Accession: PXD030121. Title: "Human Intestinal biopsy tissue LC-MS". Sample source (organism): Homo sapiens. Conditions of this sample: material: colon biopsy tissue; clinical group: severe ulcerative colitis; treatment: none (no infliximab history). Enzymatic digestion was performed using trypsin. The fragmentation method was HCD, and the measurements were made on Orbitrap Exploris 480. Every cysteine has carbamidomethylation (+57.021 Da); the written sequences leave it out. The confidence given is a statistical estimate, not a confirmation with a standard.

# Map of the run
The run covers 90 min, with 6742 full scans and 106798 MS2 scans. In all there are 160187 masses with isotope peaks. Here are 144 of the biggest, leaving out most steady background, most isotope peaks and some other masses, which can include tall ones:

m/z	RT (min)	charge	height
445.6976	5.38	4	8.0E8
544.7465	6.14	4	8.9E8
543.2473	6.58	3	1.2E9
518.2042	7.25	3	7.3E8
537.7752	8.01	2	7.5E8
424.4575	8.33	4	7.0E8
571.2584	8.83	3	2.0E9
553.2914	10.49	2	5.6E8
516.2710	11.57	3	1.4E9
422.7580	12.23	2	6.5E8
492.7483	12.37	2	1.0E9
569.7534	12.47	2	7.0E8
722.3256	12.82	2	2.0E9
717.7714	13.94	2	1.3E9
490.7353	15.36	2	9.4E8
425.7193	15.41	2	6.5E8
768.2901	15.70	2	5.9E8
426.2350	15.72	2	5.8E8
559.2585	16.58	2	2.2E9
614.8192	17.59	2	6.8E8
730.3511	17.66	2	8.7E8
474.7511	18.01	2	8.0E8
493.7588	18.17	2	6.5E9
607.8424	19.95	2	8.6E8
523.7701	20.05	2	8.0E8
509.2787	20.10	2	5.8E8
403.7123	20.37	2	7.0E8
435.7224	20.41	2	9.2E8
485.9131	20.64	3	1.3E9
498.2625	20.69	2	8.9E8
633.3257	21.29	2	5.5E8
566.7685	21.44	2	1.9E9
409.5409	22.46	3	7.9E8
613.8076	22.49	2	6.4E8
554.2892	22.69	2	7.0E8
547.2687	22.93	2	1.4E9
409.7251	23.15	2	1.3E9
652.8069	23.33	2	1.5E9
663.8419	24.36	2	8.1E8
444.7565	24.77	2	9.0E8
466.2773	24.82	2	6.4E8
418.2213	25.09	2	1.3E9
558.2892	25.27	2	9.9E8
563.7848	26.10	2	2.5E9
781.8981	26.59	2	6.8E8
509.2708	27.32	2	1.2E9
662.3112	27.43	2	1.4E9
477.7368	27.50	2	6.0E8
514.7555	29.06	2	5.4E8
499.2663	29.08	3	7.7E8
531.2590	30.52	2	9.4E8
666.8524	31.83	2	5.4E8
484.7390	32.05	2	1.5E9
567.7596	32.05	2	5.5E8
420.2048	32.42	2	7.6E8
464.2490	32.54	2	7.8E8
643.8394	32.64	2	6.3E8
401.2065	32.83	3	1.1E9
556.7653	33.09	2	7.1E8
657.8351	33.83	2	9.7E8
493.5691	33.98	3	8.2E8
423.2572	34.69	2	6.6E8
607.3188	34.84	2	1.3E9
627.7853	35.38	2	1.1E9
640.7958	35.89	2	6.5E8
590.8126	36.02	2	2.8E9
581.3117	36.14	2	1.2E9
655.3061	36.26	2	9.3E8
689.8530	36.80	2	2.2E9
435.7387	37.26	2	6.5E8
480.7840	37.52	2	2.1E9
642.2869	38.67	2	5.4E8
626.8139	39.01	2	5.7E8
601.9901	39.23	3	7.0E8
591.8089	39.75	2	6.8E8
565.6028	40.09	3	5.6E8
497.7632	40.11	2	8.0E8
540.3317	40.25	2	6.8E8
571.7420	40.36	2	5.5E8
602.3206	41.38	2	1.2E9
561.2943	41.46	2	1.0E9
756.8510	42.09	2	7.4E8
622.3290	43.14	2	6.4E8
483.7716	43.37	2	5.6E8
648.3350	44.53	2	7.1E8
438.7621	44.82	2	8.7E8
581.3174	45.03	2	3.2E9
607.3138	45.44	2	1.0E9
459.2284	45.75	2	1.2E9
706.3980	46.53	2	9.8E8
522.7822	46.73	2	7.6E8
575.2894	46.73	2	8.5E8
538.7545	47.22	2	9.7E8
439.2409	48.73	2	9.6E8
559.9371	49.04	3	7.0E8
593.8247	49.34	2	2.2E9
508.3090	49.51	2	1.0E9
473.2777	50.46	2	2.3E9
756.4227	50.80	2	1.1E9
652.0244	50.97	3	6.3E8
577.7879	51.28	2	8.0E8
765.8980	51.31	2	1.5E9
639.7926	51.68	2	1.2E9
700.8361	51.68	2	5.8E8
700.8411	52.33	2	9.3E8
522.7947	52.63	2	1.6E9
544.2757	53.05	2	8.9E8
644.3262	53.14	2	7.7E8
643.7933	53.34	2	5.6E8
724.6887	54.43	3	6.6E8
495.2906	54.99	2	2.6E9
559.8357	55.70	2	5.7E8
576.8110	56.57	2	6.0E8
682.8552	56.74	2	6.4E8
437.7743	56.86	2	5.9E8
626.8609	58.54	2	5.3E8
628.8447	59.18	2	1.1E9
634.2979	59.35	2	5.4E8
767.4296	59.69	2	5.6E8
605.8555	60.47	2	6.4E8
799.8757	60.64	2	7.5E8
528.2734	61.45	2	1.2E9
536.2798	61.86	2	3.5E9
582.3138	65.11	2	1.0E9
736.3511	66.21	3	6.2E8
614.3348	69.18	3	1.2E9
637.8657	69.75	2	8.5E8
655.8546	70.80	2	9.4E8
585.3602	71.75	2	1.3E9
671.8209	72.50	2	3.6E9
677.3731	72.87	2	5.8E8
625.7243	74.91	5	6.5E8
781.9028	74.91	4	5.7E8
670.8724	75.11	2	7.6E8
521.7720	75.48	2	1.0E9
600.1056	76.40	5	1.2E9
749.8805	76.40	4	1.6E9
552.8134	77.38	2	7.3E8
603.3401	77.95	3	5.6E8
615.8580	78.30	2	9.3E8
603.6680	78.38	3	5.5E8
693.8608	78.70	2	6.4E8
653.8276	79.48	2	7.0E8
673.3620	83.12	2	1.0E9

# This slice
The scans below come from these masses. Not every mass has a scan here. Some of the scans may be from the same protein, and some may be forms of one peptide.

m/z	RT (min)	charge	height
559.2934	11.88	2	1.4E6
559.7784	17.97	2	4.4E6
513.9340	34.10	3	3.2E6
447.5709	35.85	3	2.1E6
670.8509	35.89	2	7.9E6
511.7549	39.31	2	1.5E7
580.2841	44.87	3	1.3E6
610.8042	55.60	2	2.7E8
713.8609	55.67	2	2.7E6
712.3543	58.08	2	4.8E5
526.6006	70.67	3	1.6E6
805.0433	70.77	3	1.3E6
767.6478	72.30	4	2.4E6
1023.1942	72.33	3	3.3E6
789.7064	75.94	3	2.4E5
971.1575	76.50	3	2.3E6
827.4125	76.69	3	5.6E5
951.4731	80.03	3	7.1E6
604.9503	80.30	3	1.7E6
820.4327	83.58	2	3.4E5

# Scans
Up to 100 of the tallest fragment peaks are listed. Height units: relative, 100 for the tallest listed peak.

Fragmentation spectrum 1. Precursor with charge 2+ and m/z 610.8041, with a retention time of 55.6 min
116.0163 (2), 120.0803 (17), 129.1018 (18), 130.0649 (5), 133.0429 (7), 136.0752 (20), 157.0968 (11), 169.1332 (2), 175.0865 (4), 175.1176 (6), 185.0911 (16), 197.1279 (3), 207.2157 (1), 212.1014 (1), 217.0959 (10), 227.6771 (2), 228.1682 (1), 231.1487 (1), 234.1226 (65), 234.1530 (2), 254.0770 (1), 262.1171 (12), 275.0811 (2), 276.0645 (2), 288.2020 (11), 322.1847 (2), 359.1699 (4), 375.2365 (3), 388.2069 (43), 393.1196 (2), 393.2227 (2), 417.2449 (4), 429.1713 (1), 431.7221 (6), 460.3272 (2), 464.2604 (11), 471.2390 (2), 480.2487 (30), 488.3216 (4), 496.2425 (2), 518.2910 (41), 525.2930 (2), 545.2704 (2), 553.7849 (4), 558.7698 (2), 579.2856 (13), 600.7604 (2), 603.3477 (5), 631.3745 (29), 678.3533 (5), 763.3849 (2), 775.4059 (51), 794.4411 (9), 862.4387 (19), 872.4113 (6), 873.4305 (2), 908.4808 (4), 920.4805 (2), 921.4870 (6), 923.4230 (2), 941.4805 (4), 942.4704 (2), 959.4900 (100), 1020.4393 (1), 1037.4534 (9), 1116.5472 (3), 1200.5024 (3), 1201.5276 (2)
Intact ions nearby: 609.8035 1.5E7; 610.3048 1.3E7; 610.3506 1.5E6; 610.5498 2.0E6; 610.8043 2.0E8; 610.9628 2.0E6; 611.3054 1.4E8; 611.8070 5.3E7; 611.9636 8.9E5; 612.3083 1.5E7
Peptide matches:
* NFPSPVDAAFR 99%
Peak annotations: 175.1176: y1+ | 322.1847: y2+ | 393.2227: y3+ | 464.2604: y4+ | 579.2856: y5+ | 678.3533: y6+ | 775.4059: y7+ | 388.2069: y7++ | 862.4387: y8+ | 431.7221: y8++ | 959.4900: y9+ | 480.2487: y9++ | 553.7849: y10++ | 262.1171: b2+ | 359.1699: b3+ | 941.4805: y9-H2O+ | 942.4704: y9-NH3+ | 471.2390: y9-H2O++ | 545.2704: y10-NH3++ | 429.1713: b4-NH3+ | 234.1226: a2+ | 157.0968: int. PS-CO | 169.1332: int. PV-CO | 185.0911: int. PS | 197.1279: int. PV | 120.0803: F immonium
Probably mixed in: KVFLDCCNYITELR (3+, m/z 610.97): 228.1682: b2+ | 288.2020: y2+ | 375.2365: b3+ | 417.2449: y3+ | 488.3216: b4+ | 518.2910: y4+ | 603.3477: b5+ | 631.3745: y5+ | 794.4411: y6+ | 908.4808: y7+ | 1037.4534: b8+

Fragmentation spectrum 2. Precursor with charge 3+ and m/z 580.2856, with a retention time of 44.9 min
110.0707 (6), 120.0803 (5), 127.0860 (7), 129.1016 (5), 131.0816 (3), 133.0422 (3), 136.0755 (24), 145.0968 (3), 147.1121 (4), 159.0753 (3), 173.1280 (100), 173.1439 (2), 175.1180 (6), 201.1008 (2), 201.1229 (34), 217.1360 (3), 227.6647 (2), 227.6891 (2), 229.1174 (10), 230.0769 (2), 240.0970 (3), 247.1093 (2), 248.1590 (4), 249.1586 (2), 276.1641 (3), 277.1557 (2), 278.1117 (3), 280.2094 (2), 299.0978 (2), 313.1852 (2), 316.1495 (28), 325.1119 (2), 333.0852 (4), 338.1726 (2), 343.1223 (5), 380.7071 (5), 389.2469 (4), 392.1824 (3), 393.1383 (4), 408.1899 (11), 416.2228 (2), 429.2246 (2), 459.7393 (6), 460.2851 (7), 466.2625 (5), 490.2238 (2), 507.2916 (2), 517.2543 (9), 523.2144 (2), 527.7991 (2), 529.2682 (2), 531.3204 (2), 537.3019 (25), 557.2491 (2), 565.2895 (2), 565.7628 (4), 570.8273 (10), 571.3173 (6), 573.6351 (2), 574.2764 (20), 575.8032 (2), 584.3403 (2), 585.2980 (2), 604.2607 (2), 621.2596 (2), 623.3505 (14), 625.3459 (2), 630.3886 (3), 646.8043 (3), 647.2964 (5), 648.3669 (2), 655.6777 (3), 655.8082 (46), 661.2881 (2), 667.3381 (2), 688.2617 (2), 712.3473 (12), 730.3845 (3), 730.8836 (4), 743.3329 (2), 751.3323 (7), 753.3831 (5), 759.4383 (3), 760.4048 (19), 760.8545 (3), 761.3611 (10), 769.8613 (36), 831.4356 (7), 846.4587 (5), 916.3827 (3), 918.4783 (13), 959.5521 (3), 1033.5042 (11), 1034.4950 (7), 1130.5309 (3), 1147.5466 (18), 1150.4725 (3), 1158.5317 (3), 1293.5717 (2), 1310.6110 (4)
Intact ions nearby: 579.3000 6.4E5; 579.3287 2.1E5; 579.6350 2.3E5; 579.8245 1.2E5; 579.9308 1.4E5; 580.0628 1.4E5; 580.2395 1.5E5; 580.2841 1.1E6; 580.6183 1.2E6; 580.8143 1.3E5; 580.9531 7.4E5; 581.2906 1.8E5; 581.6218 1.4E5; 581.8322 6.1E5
Peptide matches:
* SLDLYNDSAHYALTR 99%
Peak annotations: 175.1180: y1+ | 276.1641: y2+ | 389.2469: y3+ | 460.2851: y4+ | 623.3505: y5+ | 760.4048: y6+ | 380.7071: y6++ | 831.4356: y7+ | 416.2228: y7++ | 918.4783: y8+ | 459.7393: y8++ | 1033.5042: y9+ | 517.2543: y9++ | 1147.5466: y10+ | 574.2764: y10++ | 1310.6110: y11+ | 655.8082: y11++ | 712.3473: y12++ | 769.8613: y13++ | 201.1229: b2+ | 316.1495: b3+ | 1130.5309: y10-NH3+ | 565.7628: y10-NH3++ | 1293.5717: y11-NH3+ | 646.8043: y11-H2O++ | 647.2964: y11-NH3++ | 760.8545: y13-H2O++ | 173.1280: a2+ | 131.0816: int. SA-CO | 159.0753: int. SA | 229.1174: int. LD | 230.0769: int. ND | 249.1586: int. LY-CO | 277.1557: int. LY | 278.1117: int. YN | 392.1824: int. DLY | 393.1383: int. YND | 110.0707: H immonium | 136.0755: Y immonium

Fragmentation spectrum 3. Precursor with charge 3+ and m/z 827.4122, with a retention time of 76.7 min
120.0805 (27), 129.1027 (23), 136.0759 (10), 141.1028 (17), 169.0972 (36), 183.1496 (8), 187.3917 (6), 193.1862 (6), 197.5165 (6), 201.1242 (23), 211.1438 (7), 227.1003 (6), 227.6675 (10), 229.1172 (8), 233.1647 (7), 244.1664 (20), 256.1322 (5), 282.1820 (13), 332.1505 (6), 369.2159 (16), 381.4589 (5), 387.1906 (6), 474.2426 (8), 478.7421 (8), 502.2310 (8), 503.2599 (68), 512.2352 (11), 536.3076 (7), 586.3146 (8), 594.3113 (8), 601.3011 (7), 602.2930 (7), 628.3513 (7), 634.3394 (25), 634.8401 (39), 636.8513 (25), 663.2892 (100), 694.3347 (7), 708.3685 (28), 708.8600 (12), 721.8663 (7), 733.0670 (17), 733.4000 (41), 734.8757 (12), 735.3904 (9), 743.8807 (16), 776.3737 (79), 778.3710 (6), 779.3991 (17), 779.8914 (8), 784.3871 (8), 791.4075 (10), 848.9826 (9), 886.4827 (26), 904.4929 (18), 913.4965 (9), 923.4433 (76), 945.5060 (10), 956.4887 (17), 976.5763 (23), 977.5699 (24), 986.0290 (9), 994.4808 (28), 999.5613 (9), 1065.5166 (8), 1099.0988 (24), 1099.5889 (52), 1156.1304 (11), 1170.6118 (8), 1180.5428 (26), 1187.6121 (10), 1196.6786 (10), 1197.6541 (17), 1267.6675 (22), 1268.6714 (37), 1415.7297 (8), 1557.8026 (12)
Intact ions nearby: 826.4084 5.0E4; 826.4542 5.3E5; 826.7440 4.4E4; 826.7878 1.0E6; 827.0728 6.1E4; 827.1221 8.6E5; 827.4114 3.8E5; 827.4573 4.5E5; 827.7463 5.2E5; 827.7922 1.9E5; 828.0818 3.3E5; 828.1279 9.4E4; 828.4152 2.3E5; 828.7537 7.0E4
Peptide matches:
* EVGTPHGIILD(-h2o)SVDAAFICPGSSR 25%
* EVGTPHGIILDS(-h2o)VDAAFICPGSSR 15%
* anything else 60%
Positional isomers that this scan does not fully resolve.
Peak annotations, taking the likeliest candidate: 503.2599: y5+ | 663.2892: y6+ | 332.1505: y6++ | 776.3737: y7+ | 923.4433: y8+ | 994.4808: y9+ | 1065.5166: y10+ | 1180.5428: y11+ | 229.1172: b2+ | 387.1906: b4+ | 791.4075: b8+ | 904.4929: b9+ | 1415.7297: b14+ | 708.3685: b14++ | 743.8807: b15++ | 1557.8026: b16+ | 779.3991: b16++ | 886.4827: b9-H2O+ | 999.5613: b10-H2O+ | 734.8757: b15-H2O++ | 201.1242: a2+ | 256.1322: int. GTP | 120.0805: F immonium

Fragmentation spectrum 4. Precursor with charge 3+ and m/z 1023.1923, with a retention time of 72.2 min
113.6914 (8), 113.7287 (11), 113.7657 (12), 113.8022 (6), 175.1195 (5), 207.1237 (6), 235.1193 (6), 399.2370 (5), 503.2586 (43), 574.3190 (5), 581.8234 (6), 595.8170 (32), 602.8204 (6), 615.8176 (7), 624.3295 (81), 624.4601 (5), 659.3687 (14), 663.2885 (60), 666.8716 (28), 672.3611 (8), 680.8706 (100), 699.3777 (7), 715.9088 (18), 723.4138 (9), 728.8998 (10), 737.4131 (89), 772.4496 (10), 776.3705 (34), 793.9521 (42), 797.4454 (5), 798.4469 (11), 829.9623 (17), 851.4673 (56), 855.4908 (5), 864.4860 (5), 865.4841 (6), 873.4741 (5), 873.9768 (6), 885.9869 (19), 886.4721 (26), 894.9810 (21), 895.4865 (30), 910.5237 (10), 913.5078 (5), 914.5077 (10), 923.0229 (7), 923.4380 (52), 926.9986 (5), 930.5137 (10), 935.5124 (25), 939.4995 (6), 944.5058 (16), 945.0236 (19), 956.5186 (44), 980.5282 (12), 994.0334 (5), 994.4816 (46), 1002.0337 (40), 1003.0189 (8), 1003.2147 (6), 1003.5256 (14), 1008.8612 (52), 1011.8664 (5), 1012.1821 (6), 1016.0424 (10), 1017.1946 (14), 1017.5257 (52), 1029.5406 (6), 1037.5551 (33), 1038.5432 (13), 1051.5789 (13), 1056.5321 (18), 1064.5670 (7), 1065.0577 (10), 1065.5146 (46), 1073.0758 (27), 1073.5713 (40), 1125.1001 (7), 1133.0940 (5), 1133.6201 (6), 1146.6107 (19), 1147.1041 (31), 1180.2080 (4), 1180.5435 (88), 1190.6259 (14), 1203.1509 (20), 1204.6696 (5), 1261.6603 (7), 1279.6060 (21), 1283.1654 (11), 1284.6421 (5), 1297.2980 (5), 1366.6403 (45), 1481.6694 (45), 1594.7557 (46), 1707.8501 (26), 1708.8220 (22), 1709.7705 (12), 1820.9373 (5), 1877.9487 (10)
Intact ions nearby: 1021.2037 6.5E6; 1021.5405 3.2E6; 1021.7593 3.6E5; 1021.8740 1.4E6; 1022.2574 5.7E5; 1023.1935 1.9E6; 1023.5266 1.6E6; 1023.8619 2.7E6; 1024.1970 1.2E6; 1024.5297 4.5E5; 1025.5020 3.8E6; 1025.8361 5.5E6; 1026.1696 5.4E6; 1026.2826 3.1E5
Peptide matches:
* RLEK(carb)EVGTPHGIILDSVDAAFICPGSSR 85%
* anything else 15%
Peak annotations: 175.1195: y1+ | 503.2586: y5+ | 663.2885: y6+ | 776.3705: y7+ | 923.4380: y8+ | 994.4816: y9+ | 1065.5146: y10+ | 1180.5435: y11+ | 1279.6060: y12+ | 1366.6403: y13+ | 1481.6694: y14+ | 1594.7557: y15+ | 1707.8501: y16+ | 1820.9373: y17+ | 1877.9487: y18+ | 1056.5321: y20++ | 399.2370: b3+ | 699.3777: b5+ | 798.4469: b6+ | 956.5186: b8+ | 1190.6259: b10+ | 595.8170: b10++ | 624.3295: b11++ | 680.8706: b12++ | 737.4131: b13++ | 793.9521: b14++ | 851.4673: b15++ | 894.9810: b16++ | 944.5058: b17++ | 1002.0337: b18++ | 1037.5551: b19++ | 1073.0758: b20++ | 1146.6107: b21++ | 1203.1509: b22++ | 1283.1654: b23++ | 939.4995: b8-NH3+ | 615.8176: b11-NH3++ | 672.3611: b12-NH3++ | 728.8998: b13-NH3++ | 885.9869: b16-H2O++ | 886.4721: b16-NH3++ | 935.5124: b17-H2O++ | 1064.5670: b20-NH3++ | 1017.1946: precursor-H2O+++ | 1017.5257: precursor-NH3+++ | 207.1237: int. PH-CO | 235.1193: int. PH | 895.4865: b16++ M+1 | 1073.5713: b20++ M+1 | 1147.1041: b21++ M+1

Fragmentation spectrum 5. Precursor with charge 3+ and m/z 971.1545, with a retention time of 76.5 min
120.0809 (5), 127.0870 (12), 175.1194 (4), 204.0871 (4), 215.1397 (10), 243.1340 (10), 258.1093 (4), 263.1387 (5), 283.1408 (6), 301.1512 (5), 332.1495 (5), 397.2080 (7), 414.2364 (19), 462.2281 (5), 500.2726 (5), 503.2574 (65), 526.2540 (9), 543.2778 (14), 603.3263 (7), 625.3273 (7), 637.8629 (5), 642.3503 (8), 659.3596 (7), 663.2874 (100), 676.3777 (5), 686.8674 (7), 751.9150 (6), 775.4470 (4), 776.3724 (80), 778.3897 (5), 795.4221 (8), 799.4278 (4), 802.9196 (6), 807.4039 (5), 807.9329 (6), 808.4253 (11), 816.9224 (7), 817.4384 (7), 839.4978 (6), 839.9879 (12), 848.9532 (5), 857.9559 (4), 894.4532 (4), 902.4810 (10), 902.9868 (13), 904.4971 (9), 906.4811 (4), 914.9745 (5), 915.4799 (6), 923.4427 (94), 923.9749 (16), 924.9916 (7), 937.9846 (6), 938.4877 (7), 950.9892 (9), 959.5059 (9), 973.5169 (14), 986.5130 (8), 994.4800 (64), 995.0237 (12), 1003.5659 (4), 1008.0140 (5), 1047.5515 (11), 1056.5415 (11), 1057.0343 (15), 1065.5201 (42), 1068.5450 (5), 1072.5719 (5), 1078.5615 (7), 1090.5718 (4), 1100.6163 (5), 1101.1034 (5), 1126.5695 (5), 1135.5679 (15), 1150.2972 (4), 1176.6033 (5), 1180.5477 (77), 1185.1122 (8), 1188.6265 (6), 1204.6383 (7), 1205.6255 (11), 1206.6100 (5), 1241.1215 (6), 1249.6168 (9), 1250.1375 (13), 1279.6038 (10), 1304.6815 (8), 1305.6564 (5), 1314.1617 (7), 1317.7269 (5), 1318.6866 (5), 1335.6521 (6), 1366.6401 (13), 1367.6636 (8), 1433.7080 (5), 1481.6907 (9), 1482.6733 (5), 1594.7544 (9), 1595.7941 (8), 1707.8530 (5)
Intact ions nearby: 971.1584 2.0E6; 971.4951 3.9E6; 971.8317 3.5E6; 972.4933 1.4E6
Relative to scan 4, this peptide measures about 156.11 Da lighter. Recurring here: scan 4's y10+, y11+, y12+, y13+, y14+, y15+, y16+ and y20++. Moved by the same mass, divided by the ion's charge: scan 4's b5+ to 543.2778 (b4+ here), b13++ to 659.3596 (b12++ here), b16++ to 816.9224 (b15++ here), b18++ to 923.9749 (b17++ here), b19++ to 959.5059 (b18++ here).
Peptide matches:
* LEK(carb)EVGTPHGIILDSVDAAFICPGSSR 85%
* anything else 15%
Peak annotations: 175.1194: y1+ | 503.2574: y5+ | 663.2874: y6+ | 332.1495: y6++ | 776.3724: y7+ | 923.4427: y8+ | 462.2281: y8++ | 994.4800: y9+ | 1065.5201: y10+ | 1180.5477: y11+ | 1279.6038: y12+ | 1366.6401: y13+ | 1481.6907: y14+ | 1594.7544: y15+ | 1707.8530: y16+ | 1008.0140: y19++ | 1056.5415: y20++ | 1135.5679: y22++ | 1185.1122: y23++ | 1249.6168: y24++ | 243.1340: b2+ | 414.2364: b3+ | 543.2778: b4+ | 642.3503: b5+ | 1204.6383: b11+ | 1317.7269: b12+ | 659.3596: b12++ | 816.9224: b15++ | 923.9749: b17++ | 959.5059: b18++ | 995.0237: b19++ | 1068.5450: b20++ | 1126.5695: y22-H2O++ | 1176.6033: y23-NH3++ | 1241.1215: y24-NH3++ | 397.2080: b3-NH3+ | 526.2540: b4-NH3+ | 263.1387: b4-H2O++ | 625.3273: b5-NH3+ | 807.9329: b15-H2O++ | 808.4253: b15-NH3++ | 857.9559: b16-NH3++ | 914.9745: b17-H2O++ | 915.4799: b17-NH3++ | 950.9892: b18-NH3++ | 986.5130: b19-NH3++ | 215.1397: a2+ | 258.1093: int. DAA | 283.1408: int. EK(carb)-H2O | 301.1512: int. EK(carb) | 120.0809: F immonium | 1057.0343: y20++ M+1

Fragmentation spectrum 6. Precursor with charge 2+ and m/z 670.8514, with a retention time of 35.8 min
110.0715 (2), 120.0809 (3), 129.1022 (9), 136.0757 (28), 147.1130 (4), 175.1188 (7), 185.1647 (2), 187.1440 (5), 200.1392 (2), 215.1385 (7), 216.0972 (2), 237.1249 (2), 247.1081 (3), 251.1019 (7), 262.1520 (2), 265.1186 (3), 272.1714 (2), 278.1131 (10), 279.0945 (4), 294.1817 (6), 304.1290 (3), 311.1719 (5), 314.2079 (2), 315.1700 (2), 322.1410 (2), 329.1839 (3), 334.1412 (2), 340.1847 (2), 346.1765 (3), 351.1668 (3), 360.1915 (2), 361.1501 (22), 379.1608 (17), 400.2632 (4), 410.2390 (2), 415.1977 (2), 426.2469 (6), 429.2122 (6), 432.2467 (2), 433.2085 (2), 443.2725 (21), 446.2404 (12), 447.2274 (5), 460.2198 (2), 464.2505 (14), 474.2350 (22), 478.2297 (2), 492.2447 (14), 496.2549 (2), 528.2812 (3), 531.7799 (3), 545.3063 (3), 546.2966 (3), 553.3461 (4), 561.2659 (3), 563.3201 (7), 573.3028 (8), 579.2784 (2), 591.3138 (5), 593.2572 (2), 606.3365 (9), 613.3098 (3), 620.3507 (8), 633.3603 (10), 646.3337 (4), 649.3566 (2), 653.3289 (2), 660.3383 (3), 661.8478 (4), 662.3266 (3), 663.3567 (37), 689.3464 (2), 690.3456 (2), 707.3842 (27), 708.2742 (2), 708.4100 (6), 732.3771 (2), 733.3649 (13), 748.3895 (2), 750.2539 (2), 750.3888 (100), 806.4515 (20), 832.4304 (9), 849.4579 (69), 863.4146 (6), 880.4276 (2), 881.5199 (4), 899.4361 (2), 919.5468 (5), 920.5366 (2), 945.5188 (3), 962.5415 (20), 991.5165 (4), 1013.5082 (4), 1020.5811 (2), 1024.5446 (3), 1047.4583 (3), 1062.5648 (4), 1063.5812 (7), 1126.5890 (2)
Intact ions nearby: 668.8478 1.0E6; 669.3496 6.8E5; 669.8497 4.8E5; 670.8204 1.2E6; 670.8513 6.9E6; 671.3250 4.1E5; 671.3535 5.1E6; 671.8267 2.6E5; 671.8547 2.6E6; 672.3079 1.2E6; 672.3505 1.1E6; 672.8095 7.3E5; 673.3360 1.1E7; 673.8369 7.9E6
Peptide matches:
* GGYTLVSGYPK(carb)R 90%
Peak annotations: 175.1188: y1+ | 443.2725: y3+ | 606.3365: y4+ | 663.3567: y5+ | 750.3888: y6+ | 849.4579: y7+ | 962.5415: y8+ | 1063.5812: y9+ | 278.1131: b3+ | 379.1608: b4+ | 492.2447: b5+ | 591.3138: b6+ | 426.2469: y3-NH3+ | 646.3337: y5-NH3+ | 732.3771: y6-H2O+ | 733.3649: y6-NH3+ | 832.4304: y7-NH3+ | 945.5188: y8-NH3+ | 361.1501: b4-H2O+ | 474.2350: b5-H2O+ | 573.3028: b6-H2O+ | 660.3383: b7-H2O+ | 880.4276: b9-H2O+ | 351.1668: a4+ | 464.2505: a5+ | 563.3201: a6+ | 661.8478: precursor-H2O++ | 187.1440: int. TL-CO | 215.1385: int. TL | 237.1249: int. YT-CO | 247.1081: int. YT-H2O | 265.1186: int. YT | 304.1290: int. GYT-H2O | 314.2079: int. TLV | 322.1410: int. GYT | 136.0757: Y immonium

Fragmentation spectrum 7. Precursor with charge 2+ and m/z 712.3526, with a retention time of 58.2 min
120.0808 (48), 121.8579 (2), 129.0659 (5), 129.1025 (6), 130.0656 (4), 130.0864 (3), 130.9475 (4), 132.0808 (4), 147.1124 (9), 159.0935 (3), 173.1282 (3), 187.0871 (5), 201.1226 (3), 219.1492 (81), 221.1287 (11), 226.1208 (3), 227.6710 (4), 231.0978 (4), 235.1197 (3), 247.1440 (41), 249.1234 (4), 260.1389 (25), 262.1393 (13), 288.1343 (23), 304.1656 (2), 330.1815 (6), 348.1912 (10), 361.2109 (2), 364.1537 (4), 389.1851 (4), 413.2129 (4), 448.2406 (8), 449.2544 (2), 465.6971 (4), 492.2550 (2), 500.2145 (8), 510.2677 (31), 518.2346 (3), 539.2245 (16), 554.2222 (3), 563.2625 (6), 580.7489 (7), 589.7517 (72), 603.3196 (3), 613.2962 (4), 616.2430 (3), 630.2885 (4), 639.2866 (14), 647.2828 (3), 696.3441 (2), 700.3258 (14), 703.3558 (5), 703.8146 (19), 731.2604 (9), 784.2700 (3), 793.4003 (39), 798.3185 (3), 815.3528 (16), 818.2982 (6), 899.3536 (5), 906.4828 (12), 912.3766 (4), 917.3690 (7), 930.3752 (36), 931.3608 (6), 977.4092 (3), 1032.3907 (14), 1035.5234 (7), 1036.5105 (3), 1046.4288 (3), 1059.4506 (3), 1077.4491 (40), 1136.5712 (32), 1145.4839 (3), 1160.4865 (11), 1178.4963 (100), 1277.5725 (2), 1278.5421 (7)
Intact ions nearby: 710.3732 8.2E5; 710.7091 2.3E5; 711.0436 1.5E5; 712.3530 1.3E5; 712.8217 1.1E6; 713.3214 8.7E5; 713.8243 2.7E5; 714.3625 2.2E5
Peptide matches:
* TWTELPWPHEK 99%
Peak annotations: 147.1124: y1+ | 413.2129: y3+ | 510.2677: y4+ | 696.3441: y5+ | 793.4003: y6+ | 906.4828: y7+ | 1035.5234: y8+ | 1136.5712: y9+ | 288.1343: b2+ | 389.1851: b3+ | 129.1025: y1-H2O+ | 130.0864: y1-NH3+ | 492.2550: y4-H2O+ | 500.2145: b4-H2O+ | 613.2962: b5-H2O+ | 630.2885: b10-H2O++ | 260.1389: a2+ | 703.3558: precursor-H2O++ | 159.0935: W immonium

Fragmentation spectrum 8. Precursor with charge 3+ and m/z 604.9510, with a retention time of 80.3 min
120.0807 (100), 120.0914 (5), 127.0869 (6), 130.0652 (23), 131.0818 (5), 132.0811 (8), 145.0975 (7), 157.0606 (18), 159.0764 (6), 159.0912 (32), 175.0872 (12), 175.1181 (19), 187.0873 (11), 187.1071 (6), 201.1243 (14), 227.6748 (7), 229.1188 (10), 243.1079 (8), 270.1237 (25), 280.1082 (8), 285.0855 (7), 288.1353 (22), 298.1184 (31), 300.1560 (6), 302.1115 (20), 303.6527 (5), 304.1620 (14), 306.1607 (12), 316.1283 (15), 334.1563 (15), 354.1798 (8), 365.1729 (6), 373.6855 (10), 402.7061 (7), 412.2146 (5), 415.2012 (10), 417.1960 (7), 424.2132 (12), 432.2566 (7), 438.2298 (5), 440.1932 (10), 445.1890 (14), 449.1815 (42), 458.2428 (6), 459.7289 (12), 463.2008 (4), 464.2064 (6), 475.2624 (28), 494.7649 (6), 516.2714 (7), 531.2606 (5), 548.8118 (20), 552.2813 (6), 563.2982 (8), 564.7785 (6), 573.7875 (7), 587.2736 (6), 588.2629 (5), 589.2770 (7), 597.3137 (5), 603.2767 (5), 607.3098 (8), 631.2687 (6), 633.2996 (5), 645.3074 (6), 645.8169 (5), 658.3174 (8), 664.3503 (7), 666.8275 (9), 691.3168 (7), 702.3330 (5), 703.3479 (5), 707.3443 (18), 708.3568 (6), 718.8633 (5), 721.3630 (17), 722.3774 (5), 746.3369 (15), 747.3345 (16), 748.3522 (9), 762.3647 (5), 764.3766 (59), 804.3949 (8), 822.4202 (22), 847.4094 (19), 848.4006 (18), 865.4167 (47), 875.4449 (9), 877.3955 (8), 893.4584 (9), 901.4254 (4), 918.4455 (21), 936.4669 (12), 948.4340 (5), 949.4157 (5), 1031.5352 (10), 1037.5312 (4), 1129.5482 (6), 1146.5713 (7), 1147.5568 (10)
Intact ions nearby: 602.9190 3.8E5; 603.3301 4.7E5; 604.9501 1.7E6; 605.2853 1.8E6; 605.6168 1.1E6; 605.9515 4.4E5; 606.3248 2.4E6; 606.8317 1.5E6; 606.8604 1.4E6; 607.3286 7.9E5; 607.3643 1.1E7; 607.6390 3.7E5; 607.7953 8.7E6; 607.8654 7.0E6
Peptide matches:
* EWFWDLATGTMK(carb)ER 90%
Peak annotations: 175.1181: y1+ | 304.1620: y2+ | 475.2624: y3+ | 303.6527: y4++ | 707.3443: y5+ | 354.1798: y5++ | 764.3766: y6+ | 865.4167: y7+ | 936.4669: y8+ | 316.1283: b2+ | 463.2008: b3+ | 877.3955: b6+ | 948.4340: b7+ | 458.2428: y3-NH3+ | 589.2770: y4-NH3+ | 747.3345: y6-NH3+ | 373.6855: y6-H2O++ | 847.4094: y7-H2O+ | 848.4006: y7-NH3+ | 424.2132: y7-H2O++ | 918.4455: y8-H2O+ | 459.7289: y8-H2O++ | 1031.5352: y9-H2O+ | 516.2714: y9-H2O++ | 1146.5713: y10-H2O+ | 1147.5568: y10-NH3+ | 573.7875: y10-H2O++ | 666.8275: y11-H2O++ | 298.1184: b2-H2O+ | 445.1890: b3-H2O+ | 631.2687: b4-H2O+ | 746.3369: b12-H2O++ | 288.1353: a2+ | 131.0818: int. TG-CO | 159.0764: int. TG | 201.1243: int. DL-CO | 229.1188: int. DL | 300.1560: int. DLA | 302.1115: int. WD | 306.1607: int. WF-CO | 334.1563: int. WF | 415.2012: int. WDL | 449.1815: int. FWD | 120.0807: F immonium | 159.0912: W immonium

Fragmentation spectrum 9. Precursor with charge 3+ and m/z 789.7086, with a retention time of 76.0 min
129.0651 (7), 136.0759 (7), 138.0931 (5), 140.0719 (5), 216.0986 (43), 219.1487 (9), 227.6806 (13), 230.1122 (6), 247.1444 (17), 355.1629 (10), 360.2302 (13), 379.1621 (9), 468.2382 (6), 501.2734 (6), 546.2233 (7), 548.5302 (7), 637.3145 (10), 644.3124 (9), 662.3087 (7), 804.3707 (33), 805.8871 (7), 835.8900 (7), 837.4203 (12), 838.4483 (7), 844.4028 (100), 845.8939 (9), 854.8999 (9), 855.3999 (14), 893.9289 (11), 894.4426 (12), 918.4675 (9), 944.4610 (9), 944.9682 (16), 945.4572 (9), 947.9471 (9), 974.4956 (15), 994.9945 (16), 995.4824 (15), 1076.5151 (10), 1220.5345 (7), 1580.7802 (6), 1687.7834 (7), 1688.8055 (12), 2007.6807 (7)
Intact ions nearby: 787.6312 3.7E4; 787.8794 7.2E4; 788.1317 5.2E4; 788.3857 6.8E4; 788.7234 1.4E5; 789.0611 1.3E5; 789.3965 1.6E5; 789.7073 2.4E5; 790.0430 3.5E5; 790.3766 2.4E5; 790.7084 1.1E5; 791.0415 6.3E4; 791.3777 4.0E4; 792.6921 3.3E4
Peptide matches:
* TNYTTVPQELMDHSISPFMR 90%
Peak annotations: 637.3145: y5+ | 837.4203: y7+ | 974.4956: y8+ | 1220.5345: y10+ | 1687.7834: y14+ | 844.4028: y14++ | 893.9289: y15++ | 944.4610: y16++ | 994.9945: y17++ | 1076.5151: y18++ | 216.0986: b2+ | 379.1621: b3+ | 835.8900: y14-NH3++ | 662.3087: b6-H2O+ | 355.1629: int. PQE | 136.0759: Y immonium | 944.9682: y16++ M+1

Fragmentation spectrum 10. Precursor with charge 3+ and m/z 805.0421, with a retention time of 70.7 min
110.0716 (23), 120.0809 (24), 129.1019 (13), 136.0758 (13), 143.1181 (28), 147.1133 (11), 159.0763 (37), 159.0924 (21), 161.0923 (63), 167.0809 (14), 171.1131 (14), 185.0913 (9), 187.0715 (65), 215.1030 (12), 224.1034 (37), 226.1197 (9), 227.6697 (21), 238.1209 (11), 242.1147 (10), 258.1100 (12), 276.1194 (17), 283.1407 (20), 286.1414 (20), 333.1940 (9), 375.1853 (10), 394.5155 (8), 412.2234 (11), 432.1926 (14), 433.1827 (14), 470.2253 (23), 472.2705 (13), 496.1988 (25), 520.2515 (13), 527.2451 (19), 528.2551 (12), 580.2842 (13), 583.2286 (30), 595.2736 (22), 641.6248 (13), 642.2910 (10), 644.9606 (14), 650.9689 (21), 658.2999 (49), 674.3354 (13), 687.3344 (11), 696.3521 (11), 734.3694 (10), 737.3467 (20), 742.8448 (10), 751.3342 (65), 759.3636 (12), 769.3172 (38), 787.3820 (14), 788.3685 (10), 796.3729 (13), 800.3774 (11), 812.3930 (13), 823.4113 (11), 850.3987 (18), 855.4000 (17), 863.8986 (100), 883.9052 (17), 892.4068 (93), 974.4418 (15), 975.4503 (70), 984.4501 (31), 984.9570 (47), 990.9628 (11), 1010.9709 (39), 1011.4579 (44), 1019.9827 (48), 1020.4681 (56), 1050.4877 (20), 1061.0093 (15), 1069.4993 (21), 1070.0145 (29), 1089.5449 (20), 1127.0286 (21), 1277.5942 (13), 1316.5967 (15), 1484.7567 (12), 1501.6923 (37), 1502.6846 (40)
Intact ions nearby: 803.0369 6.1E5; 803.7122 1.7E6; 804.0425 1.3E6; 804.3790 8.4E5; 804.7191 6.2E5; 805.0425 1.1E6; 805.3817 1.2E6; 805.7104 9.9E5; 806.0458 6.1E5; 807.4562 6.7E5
Peptide matches:
* DGWHSWPIAHQWPQGPSAVDAA 99%
Peak annotations: 161.0923: y2+ | 276.1194: y3+ | 375.1853: y4+ | 687.3344: y8+ | 496.1988: b4+ | 583.2286: b5+ | 769.3172: b6+ | 1050.4877: b9+ | 658.2999: b11++ | 1501.6923: b12+ | 751.3342: b12++ | 863.8986: b14++ | 892.4068: b15++ | 984.4501: b17++ | 1019.9827: b18++ | 1069.4993: b19++ | 1127.0286: b20++ | 258.1100: y3-H2O+ | 855.4000: b14-NH3++ | 883.9052: b15-NH3++ | 975.4503: b17-H2O++ | 1010.9709: b18-H2O++ | 1011.4579: b18-NH3++ | 1061.0093: b19-NH3++ | 143.1181: int. AV-CO | 159.0763: int. SA | 167.0809: int. PS-H2O | 171.1131: int. AV | 185.0913: int. PS | 187.0715: int. DA | 215.1030: int. VD | 224.1034: int. GPS-H2O | 226.1197: int. PQ | 242.1147: int. GPS | 283.1407: int. PQG | 286.1414: int. AVD | 470.2253: int. PSAVD | 110.0716: H immonium | 159.0924: W immonium | 984.9570: b17++ M+1 | 1502.6846: b12+ M+1

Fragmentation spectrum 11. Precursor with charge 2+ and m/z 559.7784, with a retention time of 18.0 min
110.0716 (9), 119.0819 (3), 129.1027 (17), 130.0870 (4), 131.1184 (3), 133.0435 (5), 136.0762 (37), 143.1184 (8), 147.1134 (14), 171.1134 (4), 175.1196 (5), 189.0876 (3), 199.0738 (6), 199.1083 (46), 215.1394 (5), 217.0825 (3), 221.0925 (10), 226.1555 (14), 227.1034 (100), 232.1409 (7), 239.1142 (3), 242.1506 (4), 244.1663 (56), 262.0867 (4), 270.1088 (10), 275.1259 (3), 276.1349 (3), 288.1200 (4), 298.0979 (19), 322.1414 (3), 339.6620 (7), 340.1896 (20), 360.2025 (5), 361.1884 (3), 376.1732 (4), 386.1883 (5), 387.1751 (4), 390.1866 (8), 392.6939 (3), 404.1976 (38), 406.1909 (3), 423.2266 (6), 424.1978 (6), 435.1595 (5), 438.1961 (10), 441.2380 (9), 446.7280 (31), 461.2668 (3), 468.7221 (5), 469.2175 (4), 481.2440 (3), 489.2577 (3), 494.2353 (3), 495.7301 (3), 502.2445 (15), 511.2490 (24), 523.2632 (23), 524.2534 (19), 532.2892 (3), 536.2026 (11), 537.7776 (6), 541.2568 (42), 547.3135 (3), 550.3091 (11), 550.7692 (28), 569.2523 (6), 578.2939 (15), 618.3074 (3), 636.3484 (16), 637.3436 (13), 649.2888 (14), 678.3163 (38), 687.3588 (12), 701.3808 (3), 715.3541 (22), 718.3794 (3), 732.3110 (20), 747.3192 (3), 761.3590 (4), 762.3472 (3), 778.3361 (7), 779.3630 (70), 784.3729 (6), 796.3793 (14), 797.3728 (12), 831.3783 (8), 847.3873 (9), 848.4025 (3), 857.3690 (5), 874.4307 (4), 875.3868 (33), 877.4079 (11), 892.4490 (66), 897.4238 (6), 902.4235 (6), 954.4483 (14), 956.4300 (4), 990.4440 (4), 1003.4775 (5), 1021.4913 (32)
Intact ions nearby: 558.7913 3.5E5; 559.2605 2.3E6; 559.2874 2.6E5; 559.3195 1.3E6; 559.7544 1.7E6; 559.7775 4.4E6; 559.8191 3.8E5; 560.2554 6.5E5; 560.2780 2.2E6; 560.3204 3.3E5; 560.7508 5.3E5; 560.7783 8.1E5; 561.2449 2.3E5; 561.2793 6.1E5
Peptide matches:
* PEITHHCPK 99%
Peak annotations: 147.1134: y1+ | 244.1663: y2+ | 404.1976: y3+ | 541.2568: y4+ | 678.3163: y5+ | 339.6620: y5++ | 779.3630: y6+ | 390.1866: y6++ | 892.4490: y7+ | 446.7280: y7++ | 1021.4913: y8+ | 511.2490: y8++ | 227.1034: b2+ | 340.1896: b3+ | 441.2380: b4+ | 578.2939: b5+ | 715.3541: b6+ | 875.3868: b7+ | 438.1961: b7++ | 129.1027: y1-H2O+ | 130.0870: y1-NH3+ | 226.1555: y2-H2O+ | 386.1883: y3-H2O+ | 387.1751: y3-NH3+ | 761.3590: y6-H2O+ | 874.4307: y7-H2O+ | 1003.4775: y8-H2O+ | 502.2445: y8-H2O++ | 423.2266: b4-H2O+ | 857.3690: b7-H2O+ | 199.1083: a2+ | 687.3588: a6+ | 847.3873: a7+ | 550.7692: precursor-H2O++ | 215.1394: int. IT | 239.1142: int. TH | 275.1259: int. HH | 298.0979: int. HC | 376.1732: int. THH | 435.1595: int. HHC | 481.2440: int. EITH | 489.2577: int. ITHH | 536.2026: int. THHC | 110.0716: H immonium | 133.0435: C(cam) immonium

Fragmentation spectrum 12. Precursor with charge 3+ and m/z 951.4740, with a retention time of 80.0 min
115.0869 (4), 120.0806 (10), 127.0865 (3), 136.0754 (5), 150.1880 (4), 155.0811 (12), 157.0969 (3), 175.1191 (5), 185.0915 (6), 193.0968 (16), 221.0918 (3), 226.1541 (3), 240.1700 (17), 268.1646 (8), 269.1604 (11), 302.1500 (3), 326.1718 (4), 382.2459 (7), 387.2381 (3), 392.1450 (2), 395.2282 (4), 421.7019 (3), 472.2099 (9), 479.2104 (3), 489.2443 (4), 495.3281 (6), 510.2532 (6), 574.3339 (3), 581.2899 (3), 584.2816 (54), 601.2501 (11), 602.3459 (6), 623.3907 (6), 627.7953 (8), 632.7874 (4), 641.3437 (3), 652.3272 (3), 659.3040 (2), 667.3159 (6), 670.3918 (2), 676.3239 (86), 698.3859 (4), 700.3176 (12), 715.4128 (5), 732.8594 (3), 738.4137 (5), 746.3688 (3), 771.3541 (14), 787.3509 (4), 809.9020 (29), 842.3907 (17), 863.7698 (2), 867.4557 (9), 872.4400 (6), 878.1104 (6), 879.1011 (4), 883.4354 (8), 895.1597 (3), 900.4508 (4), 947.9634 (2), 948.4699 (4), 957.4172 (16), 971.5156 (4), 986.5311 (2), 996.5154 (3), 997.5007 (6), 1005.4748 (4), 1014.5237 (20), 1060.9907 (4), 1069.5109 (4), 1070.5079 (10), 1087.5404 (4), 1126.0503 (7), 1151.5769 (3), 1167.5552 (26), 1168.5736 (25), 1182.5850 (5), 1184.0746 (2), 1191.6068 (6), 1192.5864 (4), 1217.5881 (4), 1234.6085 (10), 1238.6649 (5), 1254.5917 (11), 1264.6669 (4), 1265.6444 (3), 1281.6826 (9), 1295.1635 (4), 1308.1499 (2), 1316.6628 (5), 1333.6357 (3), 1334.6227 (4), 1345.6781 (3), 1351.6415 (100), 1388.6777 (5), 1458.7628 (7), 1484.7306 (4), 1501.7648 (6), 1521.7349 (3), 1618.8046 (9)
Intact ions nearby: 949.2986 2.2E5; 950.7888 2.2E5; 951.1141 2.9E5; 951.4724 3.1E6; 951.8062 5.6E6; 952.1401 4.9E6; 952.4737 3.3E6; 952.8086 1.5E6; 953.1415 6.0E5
Peptide matches:
* GYPK(carb)LLQDEFPGIPSPLDAAVECHR 80%
* anything else 20%
Peak annotations: 175.1191: y1+ | 472.2099: y3+ | 601.2501: y4+ | 700.3176: y5+ | 771.3541: y6+ | 842.3907: y7+ | 421.7019: y7++ | 957.4172: y8+ | 479.2104: y8++ | 1070.5079: y9+ | 1167.5552: y10+ | 584.2816: y10++ | 1254.5917: y11+ | 627.7953: y11++ | 1351.6415: y12+ | 676.3239: y12++ | 732.8594: y13++ | 1521.7349: y14+ | 1618.8046: y15+ | 809.9020: y15++ | 883.4354: y16++ | 947.9634: y17++ | 1005.4748: y18++ | 1069.5109: y19++ | 1126.0503: y20++ | 1182.5850: y21++ | 1316.6628: y23++ | 878.1104: y23+++ | 221.0918: b2+ | 489.2443: b4+ | 715.4128: b6+ | 1087.5404: b9+ | 1234.6085: b10+ | 1388.6777: b12+ | 1501.7648: b13+ | 1333.6357: y12-H2O+ | 1334.6227: y12-NH3+ | 667.3159: y12-H2O++ | 1060.9907: y19-NH3++ | 1308.1499: y23-NH3++ | 698.3859: b6-NH3+ | 1217.5881: b10-NH3+ | 1484.7306: b13-NH3+ | 997.5007: b18-NH3++ | 193.0968: a2+ | 127.0865: int. PG-CO | 155.0811: int. PG | 157.0969: int. PS-CO | 185.0915: int. PS | 268.1646: int. PGI | 269.1604: int. PK(carb) | 302.1500: int. FPG | 326.1718: int. PLD | 382.2459: int. PK(carb)L | 392.1450: int. DEF | 395.2282: int. IPSP | 495.3281: int. PK(carb)LL | 510.2532: int. PSPLD | 581.2899: int. PSPLDA | 623.3907: int. PK(carb)LLQ | 738.4137: int. PK(carb)LLQD | 120.0806: F immonium | 136.0754: Y immonium | 948.4699: y17++ M+1

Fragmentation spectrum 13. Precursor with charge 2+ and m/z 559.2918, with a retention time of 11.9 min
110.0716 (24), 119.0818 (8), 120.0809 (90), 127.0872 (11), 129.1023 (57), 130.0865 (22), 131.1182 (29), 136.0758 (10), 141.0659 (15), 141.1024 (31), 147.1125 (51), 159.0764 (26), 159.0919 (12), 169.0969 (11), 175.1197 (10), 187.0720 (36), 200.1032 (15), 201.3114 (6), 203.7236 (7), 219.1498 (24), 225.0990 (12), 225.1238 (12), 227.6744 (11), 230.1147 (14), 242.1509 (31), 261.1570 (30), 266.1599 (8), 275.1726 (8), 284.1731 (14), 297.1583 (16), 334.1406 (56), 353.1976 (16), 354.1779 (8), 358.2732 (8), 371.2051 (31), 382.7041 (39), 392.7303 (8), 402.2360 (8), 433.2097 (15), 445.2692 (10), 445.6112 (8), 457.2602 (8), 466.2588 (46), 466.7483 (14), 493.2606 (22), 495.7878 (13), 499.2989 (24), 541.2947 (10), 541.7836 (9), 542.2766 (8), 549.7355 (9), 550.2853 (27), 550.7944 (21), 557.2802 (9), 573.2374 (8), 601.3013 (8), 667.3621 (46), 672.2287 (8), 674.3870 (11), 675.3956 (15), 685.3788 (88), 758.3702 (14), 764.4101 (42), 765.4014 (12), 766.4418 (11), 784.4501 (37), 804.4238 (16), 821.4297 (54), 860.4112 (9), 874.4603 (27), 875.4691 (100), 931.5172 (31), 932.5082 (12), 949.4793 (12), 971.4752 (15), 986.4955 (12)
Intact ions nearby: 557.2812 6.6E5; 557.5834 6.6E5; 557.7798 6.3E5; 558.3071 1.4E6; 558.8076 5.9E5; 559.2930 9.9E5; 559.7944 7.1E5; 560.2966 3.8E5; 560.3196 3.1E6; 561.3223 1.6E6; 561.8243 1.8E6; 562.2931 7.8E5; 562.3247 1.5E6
Peptide matches:
* GEFVWKSHK 99%
Peak annotations: 147.1125: y1+ | 284.1731: y2+ | 371.2051: y3+ | 499.2989: y4+ | 685.3788: y5+ | 784.4501: y6+ | 392.7303: y6++ | 931.5172: y7+ | 466.2588: y7++ | 187.0720: b2+ | 334.1406: b3+ | 433.2097: b4+ | 971.4752: b8+ | 129.1023: y1-H2O+ | 130.0865: y1-NH3+ | 266.1599: y2-H2O+ | 353.1976: y3-H2O+ | 354.1779: y3-NH3+ | 766.4418: y6-H2O+ | 457.2602: y7-H2O++ | 159.0764: a2+ | 550.2853: precursor-H2O++ | 225.0990: int. SH | 110.0716: H immonium | 120.0809: F immonium | 159.0919: W immonium

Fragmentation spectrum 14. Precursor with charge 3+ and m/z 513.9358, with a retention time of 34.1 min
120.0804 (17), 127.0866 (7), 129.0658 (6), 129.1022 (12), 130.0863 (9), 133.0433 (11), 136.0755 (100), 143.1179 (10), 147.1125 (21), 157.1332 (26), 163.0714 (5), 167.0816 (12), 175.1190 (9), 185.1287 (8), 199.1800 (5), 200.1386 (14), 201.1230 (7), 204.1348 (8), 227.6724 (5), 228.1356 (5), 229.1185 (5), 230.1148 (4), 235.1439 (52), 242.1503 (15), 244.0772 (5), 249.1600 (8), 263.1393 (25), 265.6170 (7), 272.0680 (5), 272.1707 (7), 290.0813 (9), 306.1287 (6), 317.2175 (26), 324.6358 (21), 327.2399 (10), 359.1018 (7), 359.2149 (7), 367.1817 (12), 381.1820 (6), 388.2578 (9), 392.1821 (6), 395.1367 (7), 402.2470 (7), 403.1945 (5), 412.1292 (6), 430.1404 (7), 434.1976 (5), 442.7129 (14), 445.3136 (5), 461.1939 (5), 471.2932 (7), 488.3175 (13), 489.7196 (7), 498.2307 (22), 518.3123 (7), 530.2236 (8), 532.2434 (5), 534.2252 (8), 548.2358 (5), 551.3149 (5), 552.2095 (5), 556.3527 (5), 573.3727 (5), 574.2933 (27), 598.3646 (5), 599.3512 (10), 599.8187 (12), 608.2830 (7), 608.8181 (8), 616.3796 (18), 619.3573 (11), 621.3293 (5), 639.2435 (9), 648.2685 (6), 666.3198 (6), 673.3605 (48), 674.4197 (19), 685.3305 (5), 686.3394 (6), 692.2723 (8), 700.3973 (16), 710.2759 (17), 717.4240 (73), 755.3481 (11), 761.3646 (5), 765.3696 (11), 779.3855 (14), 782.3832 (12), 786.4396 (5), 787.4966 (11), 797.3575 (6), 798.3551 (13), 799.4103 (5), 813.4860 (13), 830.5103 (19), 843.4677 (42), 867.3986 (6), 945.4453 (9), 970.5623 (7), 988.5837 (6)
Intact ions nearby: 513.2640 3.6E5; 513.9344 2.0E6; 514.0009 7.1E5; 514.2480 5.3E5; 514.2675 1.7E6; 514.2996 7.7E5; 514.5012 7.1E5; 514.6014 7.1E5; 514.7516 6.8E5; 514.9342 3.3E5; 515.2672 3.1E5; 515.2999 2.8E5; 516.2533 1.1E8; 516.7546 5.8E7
Peptide matches:
* YVECSALTQK(carb)GLK 90%
Peak annotations: 147.1125: y1+ | 317.2175: y3+ | 488.3175: y4+ | 616.3796: y5+ | 717.4240: y6+ | 359.2149: y6++ | 830.5103: y7+ | 988.5837: y9+ | 263.1393: b2+ | 392.1821: b3+ | 552.2095: b4+ | 639.2435: b5+ | 710.2759: b6+ | 129.1022: y1-H2O+ | 130.0863: y1-NH3+ | 471.2932: y4-NH3+ | 599.3512: y5-NH3+ | 700.3973: y6-NH3+ | 813.4860: y7-NH3+ | 970.5623: y9-H2O+ | 692.2723: b6-H2O+ | 235.1439: a2+ | 133.0433: C(cam) immonium | 136.0755: Y immonium

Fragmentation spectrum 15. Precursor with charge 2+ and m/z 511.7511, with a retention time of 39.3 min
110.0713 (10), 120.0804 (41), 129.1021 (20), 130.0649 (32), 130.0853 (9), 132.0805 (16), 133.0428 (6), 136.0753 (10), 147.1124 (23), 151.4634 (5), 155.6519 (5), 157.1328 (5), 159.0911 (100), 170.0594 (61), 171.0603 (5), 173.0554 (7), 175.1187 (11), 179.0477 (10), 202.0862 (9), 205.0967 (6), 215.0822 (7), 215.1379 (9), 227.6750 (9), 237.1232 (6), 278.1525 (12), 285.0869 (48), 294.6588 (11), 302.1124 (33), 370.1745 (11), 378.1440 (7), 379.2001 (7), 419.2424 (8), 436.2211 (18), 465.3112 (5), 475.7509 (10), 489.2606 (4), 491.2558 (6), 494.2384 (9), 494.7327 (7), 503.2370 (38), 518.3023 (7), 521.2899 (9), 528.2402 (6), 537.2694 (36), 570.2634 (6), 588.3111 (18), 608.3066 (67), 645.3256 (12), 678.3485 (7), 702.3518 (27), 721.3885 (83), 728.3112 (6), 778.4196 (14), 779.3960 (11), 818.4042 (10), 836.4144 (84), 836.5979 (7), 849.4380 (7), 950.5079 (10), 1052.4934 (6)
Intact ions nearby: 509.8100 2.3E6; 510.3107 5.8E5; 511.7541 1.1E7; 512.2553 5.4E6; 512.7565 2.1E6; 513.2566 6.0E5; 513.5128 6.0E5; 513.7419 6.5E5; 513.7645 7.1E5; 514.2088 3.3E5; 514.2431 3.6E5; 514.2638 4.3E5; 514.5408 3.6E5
Peptide matches:
* WDLATGTMK 99%
Peak annotations: 147.1124: y1+ | 278.1525: y2+ | 379.2001: y3+ | 436.2211: y4+ | 537.2694: y5+ | 608.3066: y6+ | 721.3885: y7+ | 836.4144: y8+ | 302.1124: b2+ | 129.1021: y1-H2O+ | 130.0853: y1-NH3+ | 818.4042: y8-H2O+ | 503.2370: precursor-NH3++ | 159.0911: W immonium

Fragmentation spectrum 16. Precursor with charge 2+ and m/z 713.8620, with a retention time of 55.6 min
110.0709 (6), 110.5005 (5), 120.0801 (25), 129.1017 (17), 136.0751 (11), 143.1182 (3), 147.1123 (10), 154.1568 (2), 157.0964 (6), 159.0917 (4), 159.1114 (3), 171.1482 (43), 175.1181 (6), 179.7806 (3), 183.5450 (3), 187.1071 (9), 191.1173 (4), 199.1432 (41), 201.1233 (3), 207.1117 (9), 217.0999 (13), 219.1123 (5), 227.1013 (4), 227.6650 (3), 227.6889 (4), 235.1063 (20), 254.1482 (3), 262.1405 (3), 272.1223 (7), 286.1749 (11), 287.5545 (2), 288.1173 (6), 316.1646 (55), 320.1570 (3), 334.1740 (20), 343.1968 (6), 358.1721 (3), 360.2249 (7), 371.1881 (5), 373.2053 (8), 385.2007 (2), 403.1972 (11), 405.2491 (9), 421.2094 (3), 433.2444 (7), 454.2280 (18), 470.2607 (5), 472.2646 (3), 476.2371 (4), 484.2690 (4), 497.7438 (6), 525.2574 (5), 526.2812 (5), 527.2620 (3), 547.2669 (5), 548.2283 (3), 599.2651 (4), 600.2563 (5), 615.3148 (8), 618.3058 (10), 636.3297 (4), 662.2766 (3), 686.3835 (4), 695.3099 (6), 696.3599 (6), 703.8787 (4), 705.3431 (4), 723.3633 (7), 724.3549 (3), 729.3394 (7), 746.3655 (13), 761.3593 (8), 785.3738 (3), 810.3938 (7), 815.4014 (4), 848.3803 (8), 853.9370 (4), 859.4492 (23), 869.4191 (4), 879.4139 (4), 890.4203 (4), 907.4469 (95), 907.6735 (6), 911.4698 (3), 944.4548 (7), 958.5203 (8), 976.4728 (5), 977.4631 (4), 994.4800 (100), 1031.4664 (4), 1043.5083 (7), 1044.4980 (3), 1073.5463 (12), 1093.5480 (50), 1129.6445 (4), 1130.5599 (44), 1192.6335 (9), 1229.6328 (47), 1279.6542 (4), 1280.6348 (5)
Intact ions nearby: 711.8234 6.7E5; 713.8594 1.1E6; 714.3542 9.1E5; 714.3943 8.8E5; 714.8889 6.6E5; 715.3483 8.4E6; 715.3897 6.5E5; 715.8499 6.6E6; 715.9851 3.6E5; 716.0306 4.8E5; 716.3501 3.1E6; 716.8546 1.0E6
Peptide matches:
* FSVVSPSSFENVK 99%
Peak annotations: 147.1123: y1+ | 360.2249: y3+ | 636.3297: y5+ | 723.3633: y6+ | 810.3938: y7+ | 907.4469: y8+ | 454.2280: y8++ | 994.4800: y9+ | 497.7438: y9++ | 1093.5480: y10+ | 1192.6335: y11+ | 1279.6542: y12+ | 235.1063: b2+ | 334.1740: b3+ | 433.2444: b4+ | 129.1017: y1-H2O+ | 343.1968: y3-NH3+ | 890.4203: y8-NH3+ | 976.4728: y9-H2O+ | 977.4631: y9-NH3+ | 217.0999: b2-H2O+ | 316.1646: b3-H2O+ | 207.1117: a2+ | 405.2491: a4+ | 705.3431: precursor-NH3++ | 159.1114: int. SV-CO | 171.1482: int. VV-CO | 187.1071: int. SV | 199.1432: int. VV | 272.1223: int. SPS | 286.1749: int. SVV | 371.1881: int. VSPS | 373.2053: int. SVVS | 662.2766: int. PSSFEN | 120.0801: F immonium

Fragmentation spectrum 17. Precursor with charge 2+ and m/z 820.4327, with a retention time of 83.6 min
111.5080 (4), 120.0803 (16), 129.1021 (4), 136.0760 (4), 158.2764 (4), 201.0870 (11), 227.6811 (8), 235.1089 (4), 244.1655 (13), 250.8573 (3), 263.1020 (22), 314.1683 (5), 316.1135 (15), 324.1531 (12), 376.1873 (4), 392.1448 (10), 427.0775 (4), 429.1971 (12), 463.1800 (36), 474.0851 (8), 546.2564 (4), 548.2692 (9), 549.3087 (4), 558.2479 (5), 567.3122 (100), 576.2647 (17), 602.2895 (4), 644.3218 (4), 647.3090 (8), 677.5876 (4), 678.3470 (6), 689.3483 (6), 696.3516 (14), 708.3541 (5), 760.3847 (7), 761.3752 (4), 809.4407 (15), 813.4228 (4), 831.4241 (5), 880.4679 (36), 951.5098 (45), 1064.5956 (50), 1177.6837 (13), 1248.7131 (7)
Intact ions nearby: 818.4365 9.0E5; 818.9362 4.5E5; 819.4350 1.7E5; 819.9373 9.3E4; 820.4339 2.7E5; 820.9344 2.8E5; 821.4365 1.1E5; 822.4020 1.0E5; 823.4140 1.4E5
Peptide matches:
* FDEAILAALEPPEPK 99%
Peak annotations: 244.1655: y2+ | 567.3122: y5+ | 696.3516: y6+ | 809.4407: y7+ | 880.4679: y8+ | 951.5098: y9+ | 1064.5956: y10+ | 1177.6837: y11+ | 1248.7131: y12+ | 263.1020: b2+ | 392.1448: b3+ | 463.1800: b4+ | 576.2647: b5+ | 689.3483: b6+ | 760.3847: b7+ | 831.4241: b8+ | 129.1021: y1-H2O+ | 549.3087: y5-H2O+ | 678.3470: y6-H2O+ | 558.2479: b5-H2O+ | 813.4228: b8-H2O+ | 235.1089: a2+ | 548.2692: a5+ | 201.0870: int. EA | 314.1683: int. EAI | 316.1135: int. DEA | 324.1531: int. EPP | 429.1971: int. DEAI | 120.0803: F immonium

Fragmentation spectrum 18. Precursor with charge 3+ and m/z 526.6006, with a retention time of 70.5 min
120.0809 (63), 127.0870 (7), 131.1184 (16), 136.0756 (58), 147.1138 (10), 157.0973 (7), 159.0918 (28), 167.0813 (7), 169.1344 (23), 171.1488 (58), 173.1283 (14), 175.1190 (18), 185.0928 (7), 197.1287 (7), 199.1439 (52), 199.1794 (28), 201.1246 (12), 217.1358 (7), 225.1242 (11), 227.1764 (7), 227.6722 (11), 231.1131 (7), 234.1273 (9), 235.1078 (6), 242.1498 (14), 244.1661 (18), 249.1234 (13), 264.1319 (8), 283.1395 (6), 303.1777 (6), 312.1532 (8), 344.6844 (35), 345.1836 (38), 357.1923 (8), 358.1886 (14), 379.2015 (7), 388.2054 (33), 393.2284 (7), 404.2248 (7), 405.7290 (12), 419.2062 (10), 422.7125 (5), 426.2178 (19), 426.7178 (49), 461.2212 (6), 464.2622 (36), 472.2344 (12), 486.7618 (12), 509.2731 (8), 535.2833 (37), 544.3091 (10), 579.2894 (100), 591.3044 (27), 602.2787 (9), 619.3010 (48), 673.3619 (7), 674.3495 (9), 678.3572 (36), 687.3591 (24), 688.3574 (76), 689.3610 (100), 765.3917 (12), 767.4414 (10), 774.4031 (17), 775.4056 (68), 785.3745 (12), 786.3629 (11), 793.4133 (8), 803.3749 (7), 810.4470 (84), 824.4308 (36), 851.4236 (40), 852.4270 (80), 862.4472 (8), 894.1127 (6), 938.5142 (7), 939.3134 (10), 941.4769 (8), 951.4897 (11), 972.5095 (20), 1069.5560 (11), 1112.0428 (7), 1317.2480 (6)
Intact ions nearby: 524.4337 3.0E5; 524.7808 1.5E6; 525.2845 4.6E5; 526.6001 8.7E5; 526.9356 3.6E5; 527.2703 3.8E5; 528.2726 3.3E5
Compared with scan 1, this peptide measures about 357.19 Da heavier. Recurring here: scan 1's y1+, y3+, y4+, y5+, y6+, y7+, y7++ and y8+. Shifted by that mass: scan 1's b2+ to 619.3010 (b4+ here).
Peptide matches:
* (carb)-WKNFPSPVDAAFR 60%
* WK(carb)NFPSPVDAAFR 25%
* anything else 15%
Positional isomers that this scan does not fully resolve.
Peak annotations, taking the likeliest candidate: 175.1190: y1+ | 393.2284: y3+ | 464.2622: y4+ | 579.2894: y5+ | 678.3572: y6+ | 775.4056: y7+ | 388.2054: y7++ | 862.4472: y8+ | 358.1886: b2+ | 472.2344: b3+ | 619.3010: b4+ | 803.3749: b6+ | 379.2015: y7-H2O++ | 422.7125: y8-H2O++ | 941.4769: y9-H2O+ | 602.2787: b4-NH3+ | 785.3745: b6-H2O+ | 786.3629: b6-NH3+ | 591.3044: a4+ | 312.1532: int. PVD | 120.0809: F immonium | 159.0918: W immonium

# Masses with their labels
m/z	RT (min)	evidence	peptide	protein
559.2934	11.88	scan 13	GEFVWKSHK	HPX
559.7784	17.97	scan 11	PEITHHCPK	CDC42
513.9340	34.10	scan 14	YVECSALTQK(carb)GLK	CDC42 (or a close relative)
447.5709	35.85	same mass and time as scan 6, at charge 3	GGYTLVSGYPK(carb)R	HPX
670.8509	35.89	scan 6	GGYTLVSGYPK(carb)R	HPX
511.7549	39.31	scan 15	WDLATGTMK	HPX
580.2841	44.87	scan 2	SLDLYNDSAHYALTR	CYFIP1
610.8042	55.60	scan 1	NFPSPVDAAFR	HPX
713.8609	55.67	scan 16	FSVVSPSSFENVK	CDC42
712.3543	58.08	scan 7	TWTELPWPHEK	HPX
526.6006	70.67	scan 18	(carb)-WKNFPSPVDAAFR (site uncertain)	HPX
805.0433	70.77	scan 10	DGWHSWPIAHQWPQGPSAVDAA	HPX
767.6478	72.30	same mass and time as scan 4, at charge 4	RLEK(carb)EVGTPHGIILDSVDAAFICPGSSR	HPX
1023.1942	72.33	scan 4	RLEK(carb)EVGTPHGIILDSVDAAFICPGSSR	HPX
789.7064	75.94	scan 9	TNYTTVPQELMDHSISPFMR	SULT1A3
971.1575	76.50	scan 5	LEK(carb)EVGTPHGIILDSVDAAFICPGSSR	HPX
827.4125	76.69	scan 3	EVGTPHGIILD(-h2o)SVDAAFICPGSSR (only a guess)	HPX, if the peptide is right
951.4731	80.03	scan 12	GYPK(carb)LLQDEFPGIPSPLDAAVECHR (uncertain)	HPX, if the peptide is right
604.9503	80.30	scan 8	EWFWDLATGTMK(carb)ER	HPX
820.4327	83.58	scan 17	FDEAILAALEPPEPK	CDC42

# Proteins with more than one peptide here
- Scans 1, 4, 5, 6, 7, 8, 10, 13, 15 and 18: 10 peptides of Hemopexin (HPX, P02790). These scans cover residues 72-80, 90-102, 167-180, 290-311, 333-371 and 392-402 of its 462 residues. Scans 3 and 12 may belong here too.
- Scans 11, 14, 16 and 17: 4 peptides of Cell division control protein 42 homolog (CDC42, P60953). These scans cover residues 82-94, 99-107, 154-166 and 169-183 of its 191 residues. 1 of the peptides could also come from a close relative.